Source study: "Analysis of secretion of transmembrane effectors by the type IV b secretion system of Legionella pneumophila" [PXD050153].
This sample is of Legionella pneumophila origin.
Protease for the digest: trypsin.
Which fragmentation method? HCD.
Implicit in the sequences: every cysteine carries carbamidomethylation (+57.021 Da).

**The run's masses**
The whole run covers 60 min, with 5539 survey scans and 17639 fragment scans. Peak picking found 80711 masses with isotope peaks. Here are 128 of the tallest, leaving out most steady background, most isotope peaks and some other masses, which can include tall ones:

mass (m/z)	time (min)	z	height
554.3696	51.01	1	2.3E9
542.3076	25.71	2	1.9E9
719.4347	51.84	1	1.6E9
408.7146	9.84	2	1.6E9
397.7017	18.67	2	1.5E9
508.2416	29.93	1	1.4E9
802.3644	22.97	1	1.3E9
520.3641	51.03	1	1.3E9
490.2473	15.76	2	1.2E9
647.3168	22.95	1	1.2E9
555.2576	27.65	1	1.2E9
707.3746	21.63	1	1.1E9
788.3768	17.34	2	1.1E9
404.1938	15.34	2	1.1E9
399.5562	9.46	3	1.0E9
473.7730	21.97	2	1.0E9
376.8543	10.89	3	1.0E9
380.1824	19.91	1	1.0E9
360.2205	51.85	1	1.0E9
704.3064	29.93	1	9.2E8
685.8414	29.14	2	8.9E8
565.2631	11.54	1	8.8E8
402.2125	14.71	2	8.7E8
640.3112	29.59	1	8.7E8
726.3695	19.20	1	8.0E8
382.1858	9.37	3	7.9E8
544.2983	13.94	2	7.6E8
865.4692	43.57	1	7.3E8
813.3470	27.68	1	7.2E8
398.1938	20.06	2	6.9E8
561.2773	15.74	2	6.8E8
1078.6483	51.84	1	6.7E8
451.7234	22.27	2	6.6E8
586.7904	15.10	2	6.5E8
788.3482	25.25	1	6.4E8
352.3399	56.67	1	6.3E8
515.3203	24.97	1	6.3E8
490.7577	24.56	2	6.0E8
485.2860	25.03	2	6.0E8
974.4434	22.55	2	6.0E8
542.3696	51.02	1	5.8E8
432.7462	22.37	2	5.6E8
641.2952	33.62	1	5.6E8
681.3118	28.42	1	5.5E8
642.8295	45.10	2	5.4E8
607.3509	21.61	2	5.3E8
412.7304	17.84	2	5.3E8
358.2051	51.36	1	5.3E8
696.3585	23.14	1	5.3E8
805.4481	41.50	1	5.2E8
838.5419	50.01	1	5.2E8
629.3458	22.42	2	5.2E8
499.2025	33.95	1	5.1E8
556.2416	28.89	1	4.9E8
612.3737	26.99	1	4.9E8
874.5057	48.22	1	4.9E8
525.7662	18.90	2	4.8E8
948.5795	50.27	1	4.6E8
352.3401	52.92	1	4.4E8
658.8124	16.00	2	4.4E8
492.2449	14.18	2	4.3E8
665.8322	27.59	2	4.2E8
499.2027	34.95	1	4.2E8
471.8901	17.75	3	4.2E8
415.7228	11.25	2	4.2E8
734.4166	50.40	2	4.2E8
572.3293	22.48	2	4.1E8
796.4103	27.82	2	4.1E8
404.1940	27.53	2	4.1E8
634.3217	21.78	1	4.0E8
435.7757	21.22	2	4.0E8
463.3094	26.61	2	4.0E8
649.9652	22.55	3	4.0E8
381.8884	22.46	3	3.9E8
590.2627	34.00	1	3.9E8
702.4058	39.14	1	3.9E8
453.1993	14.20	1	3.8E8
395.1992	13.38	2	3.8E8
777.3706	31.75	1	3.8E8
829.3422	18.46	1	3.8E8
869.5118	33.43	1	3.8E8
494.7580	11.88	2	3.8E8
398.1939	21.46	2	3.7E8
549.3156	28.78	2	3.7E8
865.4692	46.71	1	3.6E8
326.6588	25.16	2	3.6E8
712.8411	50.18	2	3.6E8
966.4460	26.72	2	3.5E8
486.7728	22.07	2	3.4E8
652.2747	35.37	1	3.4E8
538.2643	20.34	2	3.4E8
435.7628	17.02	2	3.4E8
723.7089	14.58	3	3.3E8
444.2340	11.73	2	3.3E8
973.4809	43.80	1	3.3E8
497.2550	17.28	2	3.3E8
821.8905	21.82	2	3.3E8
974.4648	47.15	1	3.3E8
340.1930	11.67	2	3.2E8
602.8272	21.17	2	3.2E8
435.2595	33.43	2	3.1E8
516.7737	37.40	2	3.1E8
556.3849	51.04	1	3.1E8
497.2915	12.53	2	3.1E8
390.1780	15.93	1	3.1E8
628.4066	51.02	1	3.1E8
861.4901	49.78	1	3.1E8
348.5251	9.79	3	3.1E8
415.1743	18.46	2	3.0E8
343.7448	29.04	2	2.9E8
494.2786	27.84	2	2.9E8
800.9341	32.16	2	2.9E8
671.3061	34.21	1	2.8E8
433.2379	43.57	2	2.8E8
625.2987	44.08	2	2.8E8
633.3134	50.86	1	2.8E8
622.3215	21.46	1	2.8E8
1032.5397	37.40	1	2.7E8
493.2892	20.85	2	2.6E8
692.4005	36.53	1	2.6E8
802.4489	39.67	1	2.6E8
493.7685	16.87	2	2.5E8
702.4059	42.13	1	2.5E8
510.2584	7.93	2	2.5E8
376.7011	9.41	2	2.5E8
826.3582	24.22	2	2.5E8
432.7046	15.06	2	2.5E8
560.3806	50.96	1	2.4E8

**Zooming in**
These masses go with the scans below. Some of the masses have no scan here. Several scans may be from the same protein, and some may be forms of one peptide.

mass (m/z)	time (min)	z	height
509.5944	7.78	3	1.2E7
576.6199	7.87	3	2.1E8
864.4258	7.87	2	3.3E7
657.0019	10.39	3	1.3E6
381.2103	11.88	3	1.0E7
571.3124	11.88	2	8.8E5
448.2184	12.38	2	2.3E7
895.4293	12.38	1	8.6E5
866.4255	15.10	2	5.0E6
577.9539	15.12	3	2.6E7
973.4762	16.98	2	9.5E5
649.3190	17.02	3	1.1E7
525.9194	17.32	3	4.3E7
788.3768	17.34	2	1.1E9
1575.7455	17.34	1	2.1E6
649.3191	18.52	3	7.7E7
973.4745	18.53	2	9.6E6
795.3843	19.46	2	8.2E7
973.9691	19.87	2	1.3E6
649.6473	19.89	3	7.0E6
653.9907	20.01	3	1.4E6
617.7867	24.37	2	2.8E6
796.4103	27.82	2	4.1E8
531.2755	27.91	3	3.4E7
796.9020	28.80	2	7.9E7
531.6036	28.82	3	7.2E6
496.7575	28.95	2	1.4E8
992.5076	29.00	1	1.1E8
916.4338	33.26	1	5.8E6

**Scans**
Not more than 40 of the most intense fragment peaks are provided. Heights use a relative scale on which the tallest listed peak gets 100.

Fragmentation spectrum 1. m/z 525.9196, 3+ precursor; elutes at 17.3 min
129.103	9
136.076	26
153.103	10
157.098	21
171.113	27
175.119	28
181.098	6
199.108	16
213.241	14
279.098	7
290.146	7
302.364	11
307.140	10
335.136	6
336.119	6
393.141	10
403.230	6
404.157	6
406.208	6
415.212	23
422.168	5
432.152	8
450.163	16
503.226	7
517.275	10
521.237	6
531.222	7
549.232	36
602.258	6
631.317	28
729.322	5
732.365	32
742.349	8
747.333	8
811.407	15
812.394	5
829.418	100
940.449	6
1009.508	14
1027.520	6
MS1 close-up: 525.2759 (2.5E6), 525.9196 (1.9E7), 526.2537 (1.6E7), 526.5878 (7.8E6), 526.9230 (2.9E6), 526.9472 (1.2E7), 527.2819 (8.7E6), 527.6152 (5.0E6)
Annotated peaks: {"175.119": "y1", "290.146": "y2", "403.230": "y3", "517.275": "y4", "631.317": "y5", "732.365": "y6", "829.418": "y7", "415.212": "y7^2", "1027.520": "y9", "157.098": "b2", "549.232": "b6", "747.333": "b8", "811.407": "y7-H2O", "812.394": "y7-NH3", "406.208": "y7-H2O^2", "1009.508": "y9-H2O", "531.222": "b6-H2O", "729.322": "b8-H2O", "129.103": "a2", "521.237": "a6", "171.113": "int(PT-CO)", "181.098": "int(PT-H2O)", "199.108": "int(PT)", "279.098": "int(YD)", "335.136": "int(GGGY)", "336.119": "int(GYD)", "393.141": "int(GGYD)", "136.076": "Imm-Y"}
What it could be:
1. VGGGYDPTPTNNIDR	99%
Protein: Transporter (JBJ86_07890, A0A128XDU8)

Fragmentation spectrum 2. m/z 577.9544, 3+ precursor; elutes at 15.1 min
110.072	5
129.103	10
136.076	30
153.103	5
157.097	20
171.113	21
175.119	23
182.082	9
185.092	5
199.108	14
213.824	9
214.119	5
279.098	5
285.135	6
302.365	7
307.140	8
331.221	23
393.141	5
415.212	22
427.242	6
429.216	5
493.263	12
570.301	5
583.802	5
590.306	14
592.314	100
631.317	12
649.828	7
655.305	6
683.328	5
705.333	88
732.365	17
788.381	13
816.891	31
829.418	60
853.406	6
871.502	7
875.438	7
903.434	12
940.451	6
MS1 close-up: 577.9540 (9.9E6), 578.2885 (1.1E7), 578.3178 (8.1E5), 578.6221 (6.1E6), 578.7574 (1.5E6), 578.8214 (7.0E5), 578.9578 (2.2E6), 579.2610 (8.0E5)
Compared with scan 1, the neutral mass is about 156.10 Da heavier. The peaks in common include that scan's y1, y5, y6, y7 and y7^2. Moved by the same mass: that scan's b6 to 705.333 (b7 here), b8 to 903.434 (b9 here).
Annotated peaks: {"175.119": "y1", "631.317": "y5", "732.365": "y6", "829.418": "y7", "415.212": "y7^2", "788.381": "y15^2", "427.242": "b5", "590.306": "b6", "705.333": "b7", "903.434": "b9", "875.438": "a9", "129.103": "int(VG-CO)", "157.097": "int(VG)", "171.113": "int(PT-CO)", "199.108": "int(PT)", "214.119": "int(VGG)", "279.098": "int(YD)", "393.141": "int(GGYD)", "655.305": "int(PTNNID)", "136.076": "Imm-Y"}
What it could be:
1. RVGGGYDPTPTNNIDR	99%
Protein: Transporter (JBJ86_07890, A0A128XDU8)

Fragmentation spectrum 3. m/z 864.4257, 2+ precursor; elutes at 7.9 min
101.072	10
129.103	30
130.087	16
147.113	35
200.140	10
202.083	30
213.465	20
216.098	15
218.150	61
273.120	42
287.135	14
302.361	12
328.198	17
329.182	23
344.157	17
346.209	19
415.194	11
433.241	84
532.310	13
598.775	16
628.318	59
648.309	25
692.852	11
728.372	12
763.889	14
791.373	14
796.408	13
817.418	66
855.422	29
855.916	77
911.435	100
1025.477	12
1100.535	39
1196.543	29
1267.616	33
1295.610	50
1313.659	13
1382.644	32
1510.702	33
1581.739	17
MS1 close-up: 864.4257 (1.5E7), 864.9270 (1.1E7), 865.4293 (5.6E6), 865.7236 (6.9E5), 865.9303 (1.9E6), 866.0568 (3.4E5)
Annotated peaks: {"147.113": "y1", "218.150": "y2", "346.209": "y3", "433.241": "y4", "532.310": "y5", "817.418": "y8", "1100.535": "y11", "1313.659": "y13", "692.852": "y14^2", "728.372": "y15^2", "763.889": "y16^2", "202.083": "b2", "273.120": "b3", "344.157": "b4", "415.194": "b5", "628.318": "b7", "796.408": "b9", "911.435": "b10", "1025.477": "b11", "1196.543": "b13", "598.775": "b13^2", "1295.610": "b14", "648.309": "b14^2", "1382.644": "b15", "1510.702": "b16", "1581.739": "b17", "791.373": "b17^2", "129.103": "y1-H2O", "130.087": "y1-NH3", "200.140": "y2-H2O", "328.198": "y3-H2O", "329.182": "y3-NH3", "1267.616": "a14", "855.422": "precursor-H2O^2", "855.916": "precursor-NH3^2", "216.098": "int(SQ)", "287.135": "int(SQA)", "101.072": "Imm-Q"}
What it could be:
1. SNAAAGRPADNGNVSQAK	99%
Protein: Transporter (JBJ86_07890, A0A128XDU8)

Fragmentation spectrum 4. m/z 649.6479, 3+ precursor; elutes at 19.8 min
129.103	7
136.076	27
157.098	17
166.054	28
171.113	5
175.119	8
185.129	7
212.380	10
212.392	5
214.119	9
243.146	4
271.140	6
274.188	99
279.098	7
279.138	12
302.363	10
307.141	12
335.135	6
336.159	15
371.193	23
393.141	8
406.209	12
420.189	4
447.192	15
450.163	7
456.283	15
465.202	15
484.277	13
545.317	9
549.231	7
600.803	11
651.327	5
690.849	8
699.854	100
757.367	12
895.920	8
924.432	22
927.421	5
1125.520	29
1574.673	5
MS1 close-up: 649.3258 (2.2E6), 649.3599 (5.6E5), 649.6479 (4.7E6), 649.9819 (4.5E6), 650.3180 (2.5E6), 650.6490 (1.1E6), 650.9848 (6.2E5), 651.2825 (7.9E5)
Annotated peaks: {"175.119": "y1", "274.188": "y2", "545.317": "y4", "600.803": "y10^2", "651.327": "y11^2", "699.854": "y12^2", "757.367": "y13^2", "895.920": "y16^2", "924.432": "y17^2", "157.098": "b2", "214.119": "b3", "271.140": "b4", "549.231": "b6", "690.849": "y12-H2O^2", "927.421": "b10-H2O", "129.103": "a2", "243.146": "a4", "279.098": "int(YD)", "335.135": "int(GGGY)", "393.141": "int(GGYD)", "136.076": "Imm-Y"}
What it could be:
1. VGGGYDPTPTNDIDRDVR	99%
Protein: Transporter (JBJ86_07890, A0A128XDU8) (or a close relative)

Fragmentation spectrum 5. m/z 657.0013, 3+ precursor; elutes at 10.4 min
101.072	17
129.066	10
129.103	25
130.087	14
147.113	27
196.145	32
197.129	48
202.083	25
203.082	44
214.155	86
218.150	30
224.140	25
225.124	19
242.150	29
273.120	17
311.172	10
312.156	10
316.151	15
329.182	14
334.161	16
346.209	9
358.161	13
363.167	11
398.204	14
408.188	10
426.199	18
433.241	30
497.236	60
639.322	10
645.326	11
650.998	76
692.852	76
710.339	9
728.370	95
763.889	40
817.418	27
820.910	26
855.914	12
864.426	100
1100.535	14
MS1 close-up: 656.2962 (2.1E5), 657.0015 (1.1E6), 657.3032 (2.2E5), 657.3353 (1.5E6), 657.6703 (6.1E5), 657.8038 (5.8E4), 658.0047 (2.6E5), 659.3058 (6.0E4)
Against scan 3, the neutral mass is about 241.15 Da heavier. Shared peaks include that scan's y2, y3, y4, y8, y11, y14^2, y15^2 and y16^2.
Annotated peaks: {"147.113": "y1", "218.150": "y2", "346.209": "y3", "433.241": "y4", "817.418": "y8", "1100.535": "y11", "692.852": "y14^2", "728.370": "y15^2", "763.889": "y16^2", "820.910": "y17^2", "864.426": "y18^2", "242.150": "b2", "329.182": "b3", "129.103": "y1-H2O", "130.087": "y1-NH3", "855.914": "y18-NH3^2", "224.140": "b2-H2O", "225.124": "b2-NH3", "311.172": "b3-H2O", "312.156": "b3-NH3", "426.199": "b4-NH3", "497.236": "b5-NH3", "710.339": "b15-H2O^2", "101.072": "a1", "214.155": "a2", "650.998": "precursor-H2O^3", "129.066": "int(AG)", "202.083": "int(SN)", "273.120": "int(SNA)"}
What it could be:
1. QLSNAAAGRPADNGNVSQAK	99%
Protein: Transporter (JBJ86_07890, A0A128XDU8)

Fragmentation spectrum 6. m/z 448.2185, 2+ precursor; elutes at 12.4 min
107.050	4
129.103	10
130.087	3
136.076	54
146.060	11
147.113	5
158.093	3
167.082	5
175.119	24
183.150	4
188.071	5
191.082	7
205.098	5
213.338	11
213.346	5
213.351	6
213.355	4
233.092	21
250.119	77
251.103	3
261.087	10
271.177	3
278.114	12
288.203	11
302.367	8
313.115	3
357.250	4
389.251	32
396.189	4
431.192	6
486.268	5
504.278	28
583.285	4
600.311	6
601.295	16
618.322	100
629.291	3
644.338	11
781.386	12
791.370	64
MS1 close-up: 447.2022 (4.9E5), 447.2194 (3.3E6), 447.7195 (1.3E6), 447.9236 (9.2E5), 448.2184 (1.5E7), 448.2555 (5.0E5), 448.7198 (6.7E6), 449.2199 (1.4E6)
Annotated peaks: {"175.119": "y1", "288.203": "y2", "389.251": "y3", "504.278": "y4", "618.322": "y5", "781.386": "y6", "278.114": "b2", "158.093": "y1-NH3", "271.177": "y2-NH3", "486.268": "y4-H2O", "600.311": "y5-H2O", "601.295": "y5-NH3", "261.087": "b2-NH3", "250.119": "a2", "136.076": "Imm-Y"}
What it could be:
1. NYNDTLR	99%
Protein: Transporter (JBJ86_07890, A0A128XDU8)

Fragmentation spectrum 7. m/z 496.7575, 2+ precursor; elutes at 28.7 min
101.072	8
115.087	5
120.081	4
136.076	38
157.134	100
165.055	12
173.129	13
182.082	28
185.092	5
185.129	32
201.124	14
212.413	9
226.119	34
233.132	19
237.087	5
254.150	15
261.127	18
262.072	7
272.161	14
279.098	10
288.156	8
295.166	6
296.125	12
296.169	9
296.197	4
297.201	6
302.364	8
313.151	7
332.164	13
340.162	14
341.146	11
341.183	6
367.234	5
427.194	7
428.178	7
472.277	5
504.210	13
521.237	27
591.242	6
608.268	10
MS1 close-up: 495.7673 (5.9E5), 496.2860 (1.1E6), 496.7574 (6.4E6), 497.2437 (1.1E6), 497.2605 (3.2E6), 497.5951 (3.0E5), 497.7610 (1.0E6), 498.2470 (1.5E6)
Annotated peaks: {"182.082": "y1", "296.125": "y2", "521.237": "y4", "608.268": "y5", "185.129": "b2", "272.161": "b3", "472.277": "b5", "279.098": "y2-NH3", "504.210": "y4-NH3", "591.242": "y5-NH3", "254.150": "b3-H2O", "367.234": "b4-H2O", "157.134": "a2", "173.129": "int(IS-CO)", "185.092": "int(SP)", "201.124": "int(IS)", "226.119": "int(PQ)", "288.156": "int(SIS)", "313.151": "int(SPQ)", "340.162": "int(PQN)", "427.194": "int(SPQN)", "101.072": "Imm-Q", "136.076": "Imm-Y"}
What it could be:
1. AISISPQNY	99%
Protein: Transporter (JBJ86_07890, A0A128XDU8)

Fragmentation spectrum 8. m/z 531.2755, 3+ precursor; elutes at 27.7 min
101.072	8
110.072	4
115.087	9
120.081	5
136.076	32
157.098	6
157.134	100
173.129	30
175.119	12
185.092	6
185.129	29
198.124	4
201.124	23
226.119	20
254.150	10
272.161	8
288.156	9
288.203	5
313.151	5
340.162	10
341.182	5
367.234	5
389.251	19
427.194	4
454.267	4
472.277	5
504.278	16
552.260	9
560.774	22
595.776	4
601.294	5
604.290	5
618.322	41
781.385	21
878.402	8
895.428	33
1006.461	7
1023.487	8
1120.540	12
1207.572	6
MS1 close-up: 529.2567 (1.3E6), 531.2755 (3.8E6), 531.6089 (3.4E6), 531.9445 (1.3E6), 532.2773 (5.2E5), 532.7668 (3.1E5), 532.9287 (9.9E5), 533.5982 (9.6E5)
Relative to scan 7, the neutral mass is about 599.30 Da heavier. Shared peaks include scan 7's b2, b3 and b5. Moved by the same mass: scan 7's y1 to 781.385 (y6 here), y2 to 895.428 (y7 here), y4 to 1120.540 (y9 here), y5 to 1207.572 (y10 here).
Annotated peaks: {"175.119": "y1", "288.203": "y2", "389.251": "y3", "504.278": "y4", "618.322": "y5", "781.385": "y6", "895.428": "y7", "1023.487": "y8", "1120.540": "y9", "560.774": "y9^2", "1207.572": "y10", "604.290": "y10^2", "185.129": "b2", "272.161": "b3", "472.277": "b5", "601.294": "y5-NH3", "878.402": "y7-NH3", "1006.461": "y8-NH3", "552.260": "y9-NH3^2", "595.776": "y10-NH3^2", "254.150": "b3-H2O", "367.234": "b4-H2O", "454.267": "b5-H2O", "157.134": "a2", "157.098": "int(SP-CO)", "173.129": "int(IS-CO)", "185.092": "int(SP)", "198.124": "int(PQ-CO)", "201.124": "int(IS)", "226.119": "int(PQ)", "288.156": "int(SIS)", "313.151": "int(SPQ)", "340.162": "int(PQN)", "427.194": "int(SPQN)", "101.072": "Imm-Q", "136.076": "Imm-Y"}
What it could be:
1. AISISPQNYNDTLR	99%
Protein: Transporter (JBJ86_07890, A0A128XDU8)

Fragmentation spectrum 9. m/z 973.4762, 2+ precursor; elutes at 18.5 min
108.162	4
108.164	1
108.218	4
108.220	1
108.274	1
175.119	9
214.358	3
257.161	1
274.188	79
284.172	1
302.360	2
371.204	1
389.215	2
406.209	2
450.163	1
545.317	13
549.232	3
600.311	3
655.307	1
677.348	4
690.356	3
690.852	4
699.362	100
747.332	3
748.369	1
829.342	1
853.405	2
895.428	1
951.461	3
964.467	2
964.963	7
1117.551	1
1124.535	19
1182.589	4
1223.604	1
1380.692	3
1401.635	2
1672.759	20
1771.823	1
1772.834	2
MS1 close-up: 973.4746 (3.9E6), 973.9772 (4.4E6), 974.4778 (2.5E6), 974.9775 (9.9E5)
Relative to scan 1, the neutral mass is about 370.20 Da heavier. Shared peaks include that scan's b6, b8 and y1. Shifted by that mass, divided by the ion's charge: scan 1's y7^2 to 600.311 (y10^2 here).
Annotated peaks: {"175.119": "y1", "274.188": "y2", "389.215": "y3", "545.317": "y4", "600.311": "y10^2", "699.362": "y12^2", "895.428": "y16^2", "549.232": "b6", "747.332": "b8", "1401.635": "b14", "1672.759": "b16", "1771.823": "b17", "257.161": "y2-NH3", "371.204": "y3-H2O", "1182.589": "y10-NH3", "1380.692": "y12-NH3", "690.356": "y12-H2O^2", "690.852": "y12-NH3^2", "1772.834": "y16-NH3", "964.467": "precursor-H2O^2", "964.963": "precursor-NH3^2", "655.307": "int(PTNNID)"}
What it could be:
1. VGGGYDPTPTNNIDRDVR	90%
Protein: Transporter (JBJ86_07890, A0A128XDU8)

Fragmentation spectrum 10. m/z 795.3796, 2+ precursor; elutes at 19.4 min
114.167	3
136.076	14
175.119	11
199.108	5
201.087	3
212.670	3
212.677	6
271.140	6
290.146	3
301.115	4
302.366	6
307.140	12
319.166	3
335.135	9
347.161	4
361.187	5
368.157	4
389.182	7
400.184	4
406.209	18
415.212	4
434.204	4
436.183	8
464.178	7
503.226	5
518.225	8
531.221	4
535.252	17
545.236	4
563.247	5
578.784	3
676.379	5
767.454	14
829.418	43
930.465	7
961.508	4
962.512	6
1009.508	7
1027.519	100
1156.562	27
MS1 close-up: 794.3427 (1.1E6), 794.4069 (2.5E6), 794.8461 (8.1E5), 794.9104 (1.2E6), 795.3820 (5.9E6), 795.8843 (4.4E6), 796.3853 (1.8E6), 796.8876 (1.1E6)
Annotated peaks: no assignments
What it could be: no peptide assigned

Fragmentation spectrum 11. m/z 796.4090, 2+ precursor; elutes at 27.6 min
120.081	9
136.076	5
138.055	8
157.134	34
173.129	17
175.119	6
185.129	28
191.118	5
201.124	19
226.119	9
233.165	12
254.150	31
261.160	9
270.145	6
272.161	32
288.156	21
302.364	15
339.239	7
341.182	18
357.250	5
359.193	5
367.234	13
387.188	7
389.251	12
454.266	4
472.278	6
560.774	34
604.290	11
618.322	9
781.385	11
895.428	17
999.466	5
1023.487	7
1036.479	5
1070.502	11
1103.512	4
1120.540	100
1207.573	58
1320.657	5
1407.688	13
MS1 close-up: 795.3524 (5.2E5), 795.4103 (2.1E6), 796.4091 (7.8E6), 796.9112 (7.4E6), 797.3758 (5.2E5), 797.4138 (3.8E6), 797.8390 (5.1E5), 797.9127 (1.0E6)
The same neutral mass as scan 8, at another charge and at about the same time. Shared peaks include scan 8's y5, y6, y7, y8, y9, y9^2, y10 and y10^2.
Annotated peaks: {"175.119": "y1", "389.251": "y3", "618.322": "y5", "781.385": "y6", "895.428": "y7", "1023.487": "y8", "1120.540": "y9", "560.774": "y9^2", "1207.573": "y10", "604.290": "y10^2", "1320.657": "y11", "1407.688": "y12", "185.129": "b2", "272.161": "b3", "472.278": "b5", "1103.512": "y9-NH3", "254.150": "b3-H2O", "367.234": "b4-H2O", "454.266": "b5-H2O", "157.134": "a2", "173.129": "int(IS-CO)", "201.124": "int(IS)", "226.119": "int(PQ)", "270.145": "int(SIS-H2O)", "288.156": "int(SIS)", "136.076": "Imm-Y"}
What it could be:
1. AISISPQNYNDTLR	99%
Protein: Transporter (JBJ86_07890, A0A128XDU8)

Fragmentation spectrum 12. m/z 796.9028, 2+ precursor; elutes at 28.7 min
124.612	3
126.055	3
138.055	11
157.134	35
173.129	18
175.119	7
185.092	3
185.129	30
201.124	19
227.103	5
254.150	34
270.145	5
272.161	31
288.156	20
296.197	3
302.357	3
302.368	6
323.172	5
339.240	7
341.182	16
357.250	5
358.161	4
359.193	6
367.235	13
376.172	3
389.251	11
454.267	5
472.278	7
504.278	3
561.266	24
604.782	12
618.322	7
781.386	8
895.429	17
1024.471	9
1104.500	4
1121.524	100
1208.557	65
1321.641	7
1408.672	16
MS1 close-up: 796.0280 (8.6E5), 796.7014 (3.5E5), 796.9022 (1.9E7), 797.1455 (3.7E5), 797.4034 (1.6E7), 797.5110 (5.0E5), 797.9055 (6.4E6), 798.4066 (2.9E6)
Compared with scan 8, this peptide measures about 0.99 Da heavier. Recurring here: scan 8's b3, b5, y1, y3, y4, y5, y6 and y7. Shifted by that mass, divided by the ion's charge: that scan's y8 to 1024.471, y9 to 1121.524, y9^2 to 561.266, y10 to 1208.557, y10^2 to 604.782.
Annotated peaks: {"175.119": "y1", "389.251": "y3", "504.278": "y4", "618.322": "y5", "781.386": "y6", "895.429": "y7", "1024.471": "y8", "1121.524": "y9", "561.266": "y9^2", "1208.557": "y10", "604.782": "y10^2", "1321.641": "y11", "1408.672": "y12", "185.129": "b2", "272.161": "b3", "472.278": "b5", "1104.500": "y9-NH3", "254.150": "b3-H2O", "367.235": "b4-H2O", "454.267": "b5-H2O", "157.134": "a2", "173.129": "int(IS-CO)", "185.092": "int(SP)", "201.124": "int(IS)", "227.103": "int(PQ(deam))", "270.145": "int(SIS-H2O)", "288.156": "int(SIS)"}
What it could be:
1. AISISPQ(deam)NYNDTLR	98%
Protein: Transporter (JBJ86_07890, A0A128XDU8)

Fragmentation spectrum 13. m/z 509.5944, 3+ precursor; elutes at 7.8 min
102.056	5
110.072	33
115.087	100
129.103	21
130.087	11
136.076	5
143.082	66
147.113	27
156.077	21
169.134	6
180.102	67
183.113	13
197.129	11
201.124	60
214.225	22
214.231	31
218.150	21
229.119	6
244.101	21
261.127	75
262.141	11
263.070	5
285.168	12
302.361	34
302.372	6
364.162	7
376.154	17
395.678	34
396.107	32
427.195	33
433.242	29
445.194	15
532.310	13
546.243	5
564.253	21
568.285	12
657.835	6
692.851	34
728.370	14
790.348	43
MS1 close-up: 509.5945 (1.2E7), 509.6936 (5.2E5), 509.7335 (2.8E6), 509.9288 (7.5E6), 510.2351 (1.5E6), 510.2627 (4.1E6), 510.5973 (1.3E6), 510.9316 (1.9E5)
Against scan 3, this peptide measures about 201.08 Da lighter. Shared peaks include scan 3's y1, y2, y4, y5, y14^2 and y15^2. Moved by the same mass: scan 3's b4 to 143.082 (b2 here).
Annotated peaks: {"147.113": "y1", "218.150": "y2", "433.242": "y4", "532.310": "y5", "692.851": "y14^2", "728.370": "y15^2", "143.082": "b2", "129.103": "y1-H2O", "130.087": "y1-NH3", "201.124": "y2-NH3", "115.087": "a2", "285.168": "int(AGR)"}
What it could be:
1. AAAGRPADNGNVSQAK	90%
Protein: Transporter (JBJ86_07890, A0A128XDU8)

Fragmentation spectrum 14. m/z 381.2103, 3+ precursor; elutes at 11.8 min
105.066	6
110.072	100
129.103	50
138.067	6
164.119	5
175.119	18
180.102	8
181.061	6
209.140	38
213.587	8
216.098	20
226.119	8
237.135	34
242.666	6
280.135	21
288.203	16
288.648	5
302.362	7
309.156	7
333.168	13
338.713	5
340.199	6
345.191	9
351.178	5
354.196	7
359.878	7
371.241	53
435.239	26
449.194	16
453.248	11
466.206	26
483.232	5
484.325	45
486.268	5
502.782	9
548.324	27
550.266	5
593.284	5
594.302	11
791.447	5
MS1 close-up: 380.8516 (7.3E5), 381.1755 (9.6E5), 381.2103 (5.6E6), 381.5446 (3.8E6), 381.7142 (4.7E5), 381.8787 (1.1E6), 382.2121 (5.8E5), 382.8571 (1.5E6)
Annotated peaks: {"175.119": "y1", "288.203": "y2", "435.239": "y3", "548.324": "y4", "338.713": "y5^2", "791.447": "y6", "453.248": "y7^2", "502.782": "y8^2", "237.135": "b2", "351.178": "b3", "466.206": "b4", "594.302": "b5", "354.196": "b6^2", "371.241": "y3-CH4SO", "484.325": "y4-CH4SO", "333.168": "b3-H2O", "288.648": "b5-H2O^2", "345.191": "b6-H2O^2", "209.140": "a2", "359.878": "precursor-CH4SO^3", "110.072": "Imm-H"}
What it could be:
1. HVNDKLM(ox)LR	99%
Protein: Transporter (JBJ86_07890, A0A128XDU8)

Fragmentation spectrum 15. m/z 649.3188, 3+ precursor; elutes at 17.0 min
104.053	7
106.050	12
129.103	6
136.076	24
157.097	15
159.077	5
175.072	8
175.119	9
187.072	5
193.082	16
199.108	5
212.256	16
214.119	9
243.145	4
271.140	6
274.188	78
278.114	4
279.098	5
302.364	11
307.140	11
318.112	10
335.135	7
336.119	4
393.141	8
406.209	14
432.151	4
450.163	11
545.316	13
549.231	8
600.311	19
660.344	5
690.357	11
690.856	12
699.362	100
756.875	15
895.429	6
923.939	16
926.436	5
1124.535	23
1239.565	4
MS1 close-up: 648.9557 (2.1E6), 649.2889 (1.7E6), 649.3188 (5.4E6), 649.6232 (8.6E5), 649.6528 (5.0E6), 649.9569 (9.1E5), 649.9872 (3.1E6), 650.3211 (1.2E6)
The same neutral mass as scan 9, at another charge, but 2 min earlier. The peaks in common include scan 9's b6, y1, y2, y4, y10^2, y12^2 and y16^2.
Annotated peaks: {"175.119": "y1", "274.188": "y2", "545.316": "y4", "660.344": "y5", "600.311": "y10^2", "699.362": "y12^2", "756.875": "y13^2", "895.429": "y16^2", "923.939": "y17^2", "157.097": "b2", "214.119": "b3", "271.140": "b4", "549.231": "b6", "690.357": "y12-H2O^2", "129.103": "a2", "243.145": "a4", "199.108": "int(PT)", "278.114": "int(GGY)", "279.098": "int(YD)", "335.135": "int(GGGY)", "336.119": "int(GYD)", "393.141": "int(GGYD)", "136.076": "Imm-Y", "690.856": "y12-H2O^2+i"}
What it could be:
1. VGGGYDPTPTNNIDRDVR	99%
Protein: Transporter (JBJ86_07890, A0A128XDU8)

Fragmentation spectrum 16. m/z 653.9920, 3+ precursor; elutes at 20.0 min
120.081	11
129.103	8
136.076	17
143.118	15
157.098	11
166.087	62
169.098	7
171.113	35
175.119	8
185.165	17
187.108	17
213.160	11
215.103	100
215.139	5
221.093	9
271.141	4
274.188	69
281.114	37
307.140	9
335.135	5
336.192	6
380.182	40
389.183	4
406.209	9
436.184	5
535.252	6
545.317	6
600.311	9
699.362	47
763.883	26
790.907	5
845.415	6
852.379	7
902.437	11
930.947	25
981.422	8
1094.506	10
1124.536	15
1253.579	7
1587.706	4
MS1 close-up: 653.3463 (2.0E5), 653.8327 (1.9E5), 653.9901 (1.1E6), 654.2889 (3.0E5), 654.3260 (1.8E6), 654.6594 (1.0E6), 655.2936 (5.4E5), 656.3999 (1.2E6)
Annotated peaks: no assignments
What it could be: unassigned

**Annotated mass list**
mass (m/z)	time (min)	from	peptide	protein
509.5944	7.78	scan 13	AAAGRPADNGNVSQAK	Transporter (A0A128XDU8)
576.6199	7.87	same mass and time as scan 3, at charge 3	SNAAAGRPADNGNVSQAK	Transporter (A0A128XDU8)
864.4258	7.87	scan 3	SNAAAGRPADNGNVSQAK	Transporter (A0A128XDU8)
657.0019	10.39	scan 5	QLSNAAAGRPADNGNVSQAK	Transporter (A0A128XDU8)
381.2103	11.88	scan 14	HVNDKLM(ox)LR	Transporter (A0A128XDU8)
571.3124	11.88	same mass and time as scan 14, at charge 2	HVNDKLM(ox)LR	Transporter (A0A128XDU8)
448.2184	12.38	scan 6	NYNDTLR	Transporter (A0A128XDU8)
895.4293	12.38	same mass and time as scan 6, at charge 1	NYNDTLR	Transporter (A0A128XDU8)
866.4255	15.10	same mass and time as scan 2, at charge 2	RVGGGYDPTPTNNIDR	Transporter (A0A128XDU8)
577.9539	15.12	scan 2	RVGGGYDPTPTNNIDR	Transporter (A0A128XDU8)
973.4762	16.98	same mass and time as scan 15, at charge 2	VGGGYDPTPTNNIDRDVR	Transporter (A0A128XDU8)
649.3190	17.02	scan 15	VGGGYDPTPTNNIDRDVR	Transporter (A0A128XDU8)
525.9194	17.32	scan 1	VGGGYDPTPTNNIDR	Transporter (A0A128XDU8)
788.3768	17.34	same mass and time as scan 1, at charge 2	VGGGYDPTPTNNIDR	Transporter (A0A128XDU8)
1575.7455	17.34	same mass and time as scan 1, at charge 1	VGGGYDPTPTNNIDR	Transporter (A0A128XDU8)
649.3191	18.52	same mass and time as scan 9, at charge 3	VGGGYDPTPTNNIDRDVR	Transporter (A0A128XDU8)
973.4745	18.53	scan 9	VGGGYDPTPTNNIDRDVR	Transporter (A0A128XDU8)
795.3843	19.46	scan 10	unknown	-
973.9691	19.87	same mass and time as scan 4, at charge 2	VGGGYDPTPTNDIDRDVR	Transporter (A0A128XDU8) (or a close relative)
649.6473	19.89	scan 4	VGGGYDPTPTNDIDRDVR	Transporter (A0A128XDU8) (or a close relative)
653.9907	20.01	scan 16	unknown	-
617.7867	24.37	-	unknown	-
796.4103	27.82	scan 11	AISISPQNYNDTLR	Transporter (A0A128XDU8)
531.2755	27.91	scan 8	AISISPQNYNDTLR	Transporter (A0A128XDU8)
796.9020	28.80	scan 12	AISISPQ(deam)NYNDTLR	Transporter (A0A128XDU8)
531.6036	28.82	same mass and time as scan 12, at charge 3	AISISPQ(deam)NYNDTLR	Transporter (A0A128XDU8)
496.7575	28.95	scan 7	AISISPQNY	Transporter (A0A128XDU8)
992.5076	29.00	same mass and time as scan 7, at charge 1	AISISPQNY	Transporter (A0A128XDU8)
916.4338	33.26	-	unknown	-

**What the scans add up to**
- Scans 1, 2, 3, 4, 5, 6, 7, 8, 9, 11, 12, 13, 14 and 15: 11 peptides of Transporter (JBJ86_07890, A0A128XDU8). These scans cover residues 345-378 and 386-412 of its 492 residues. 1 of the peptides could also come from a close relative.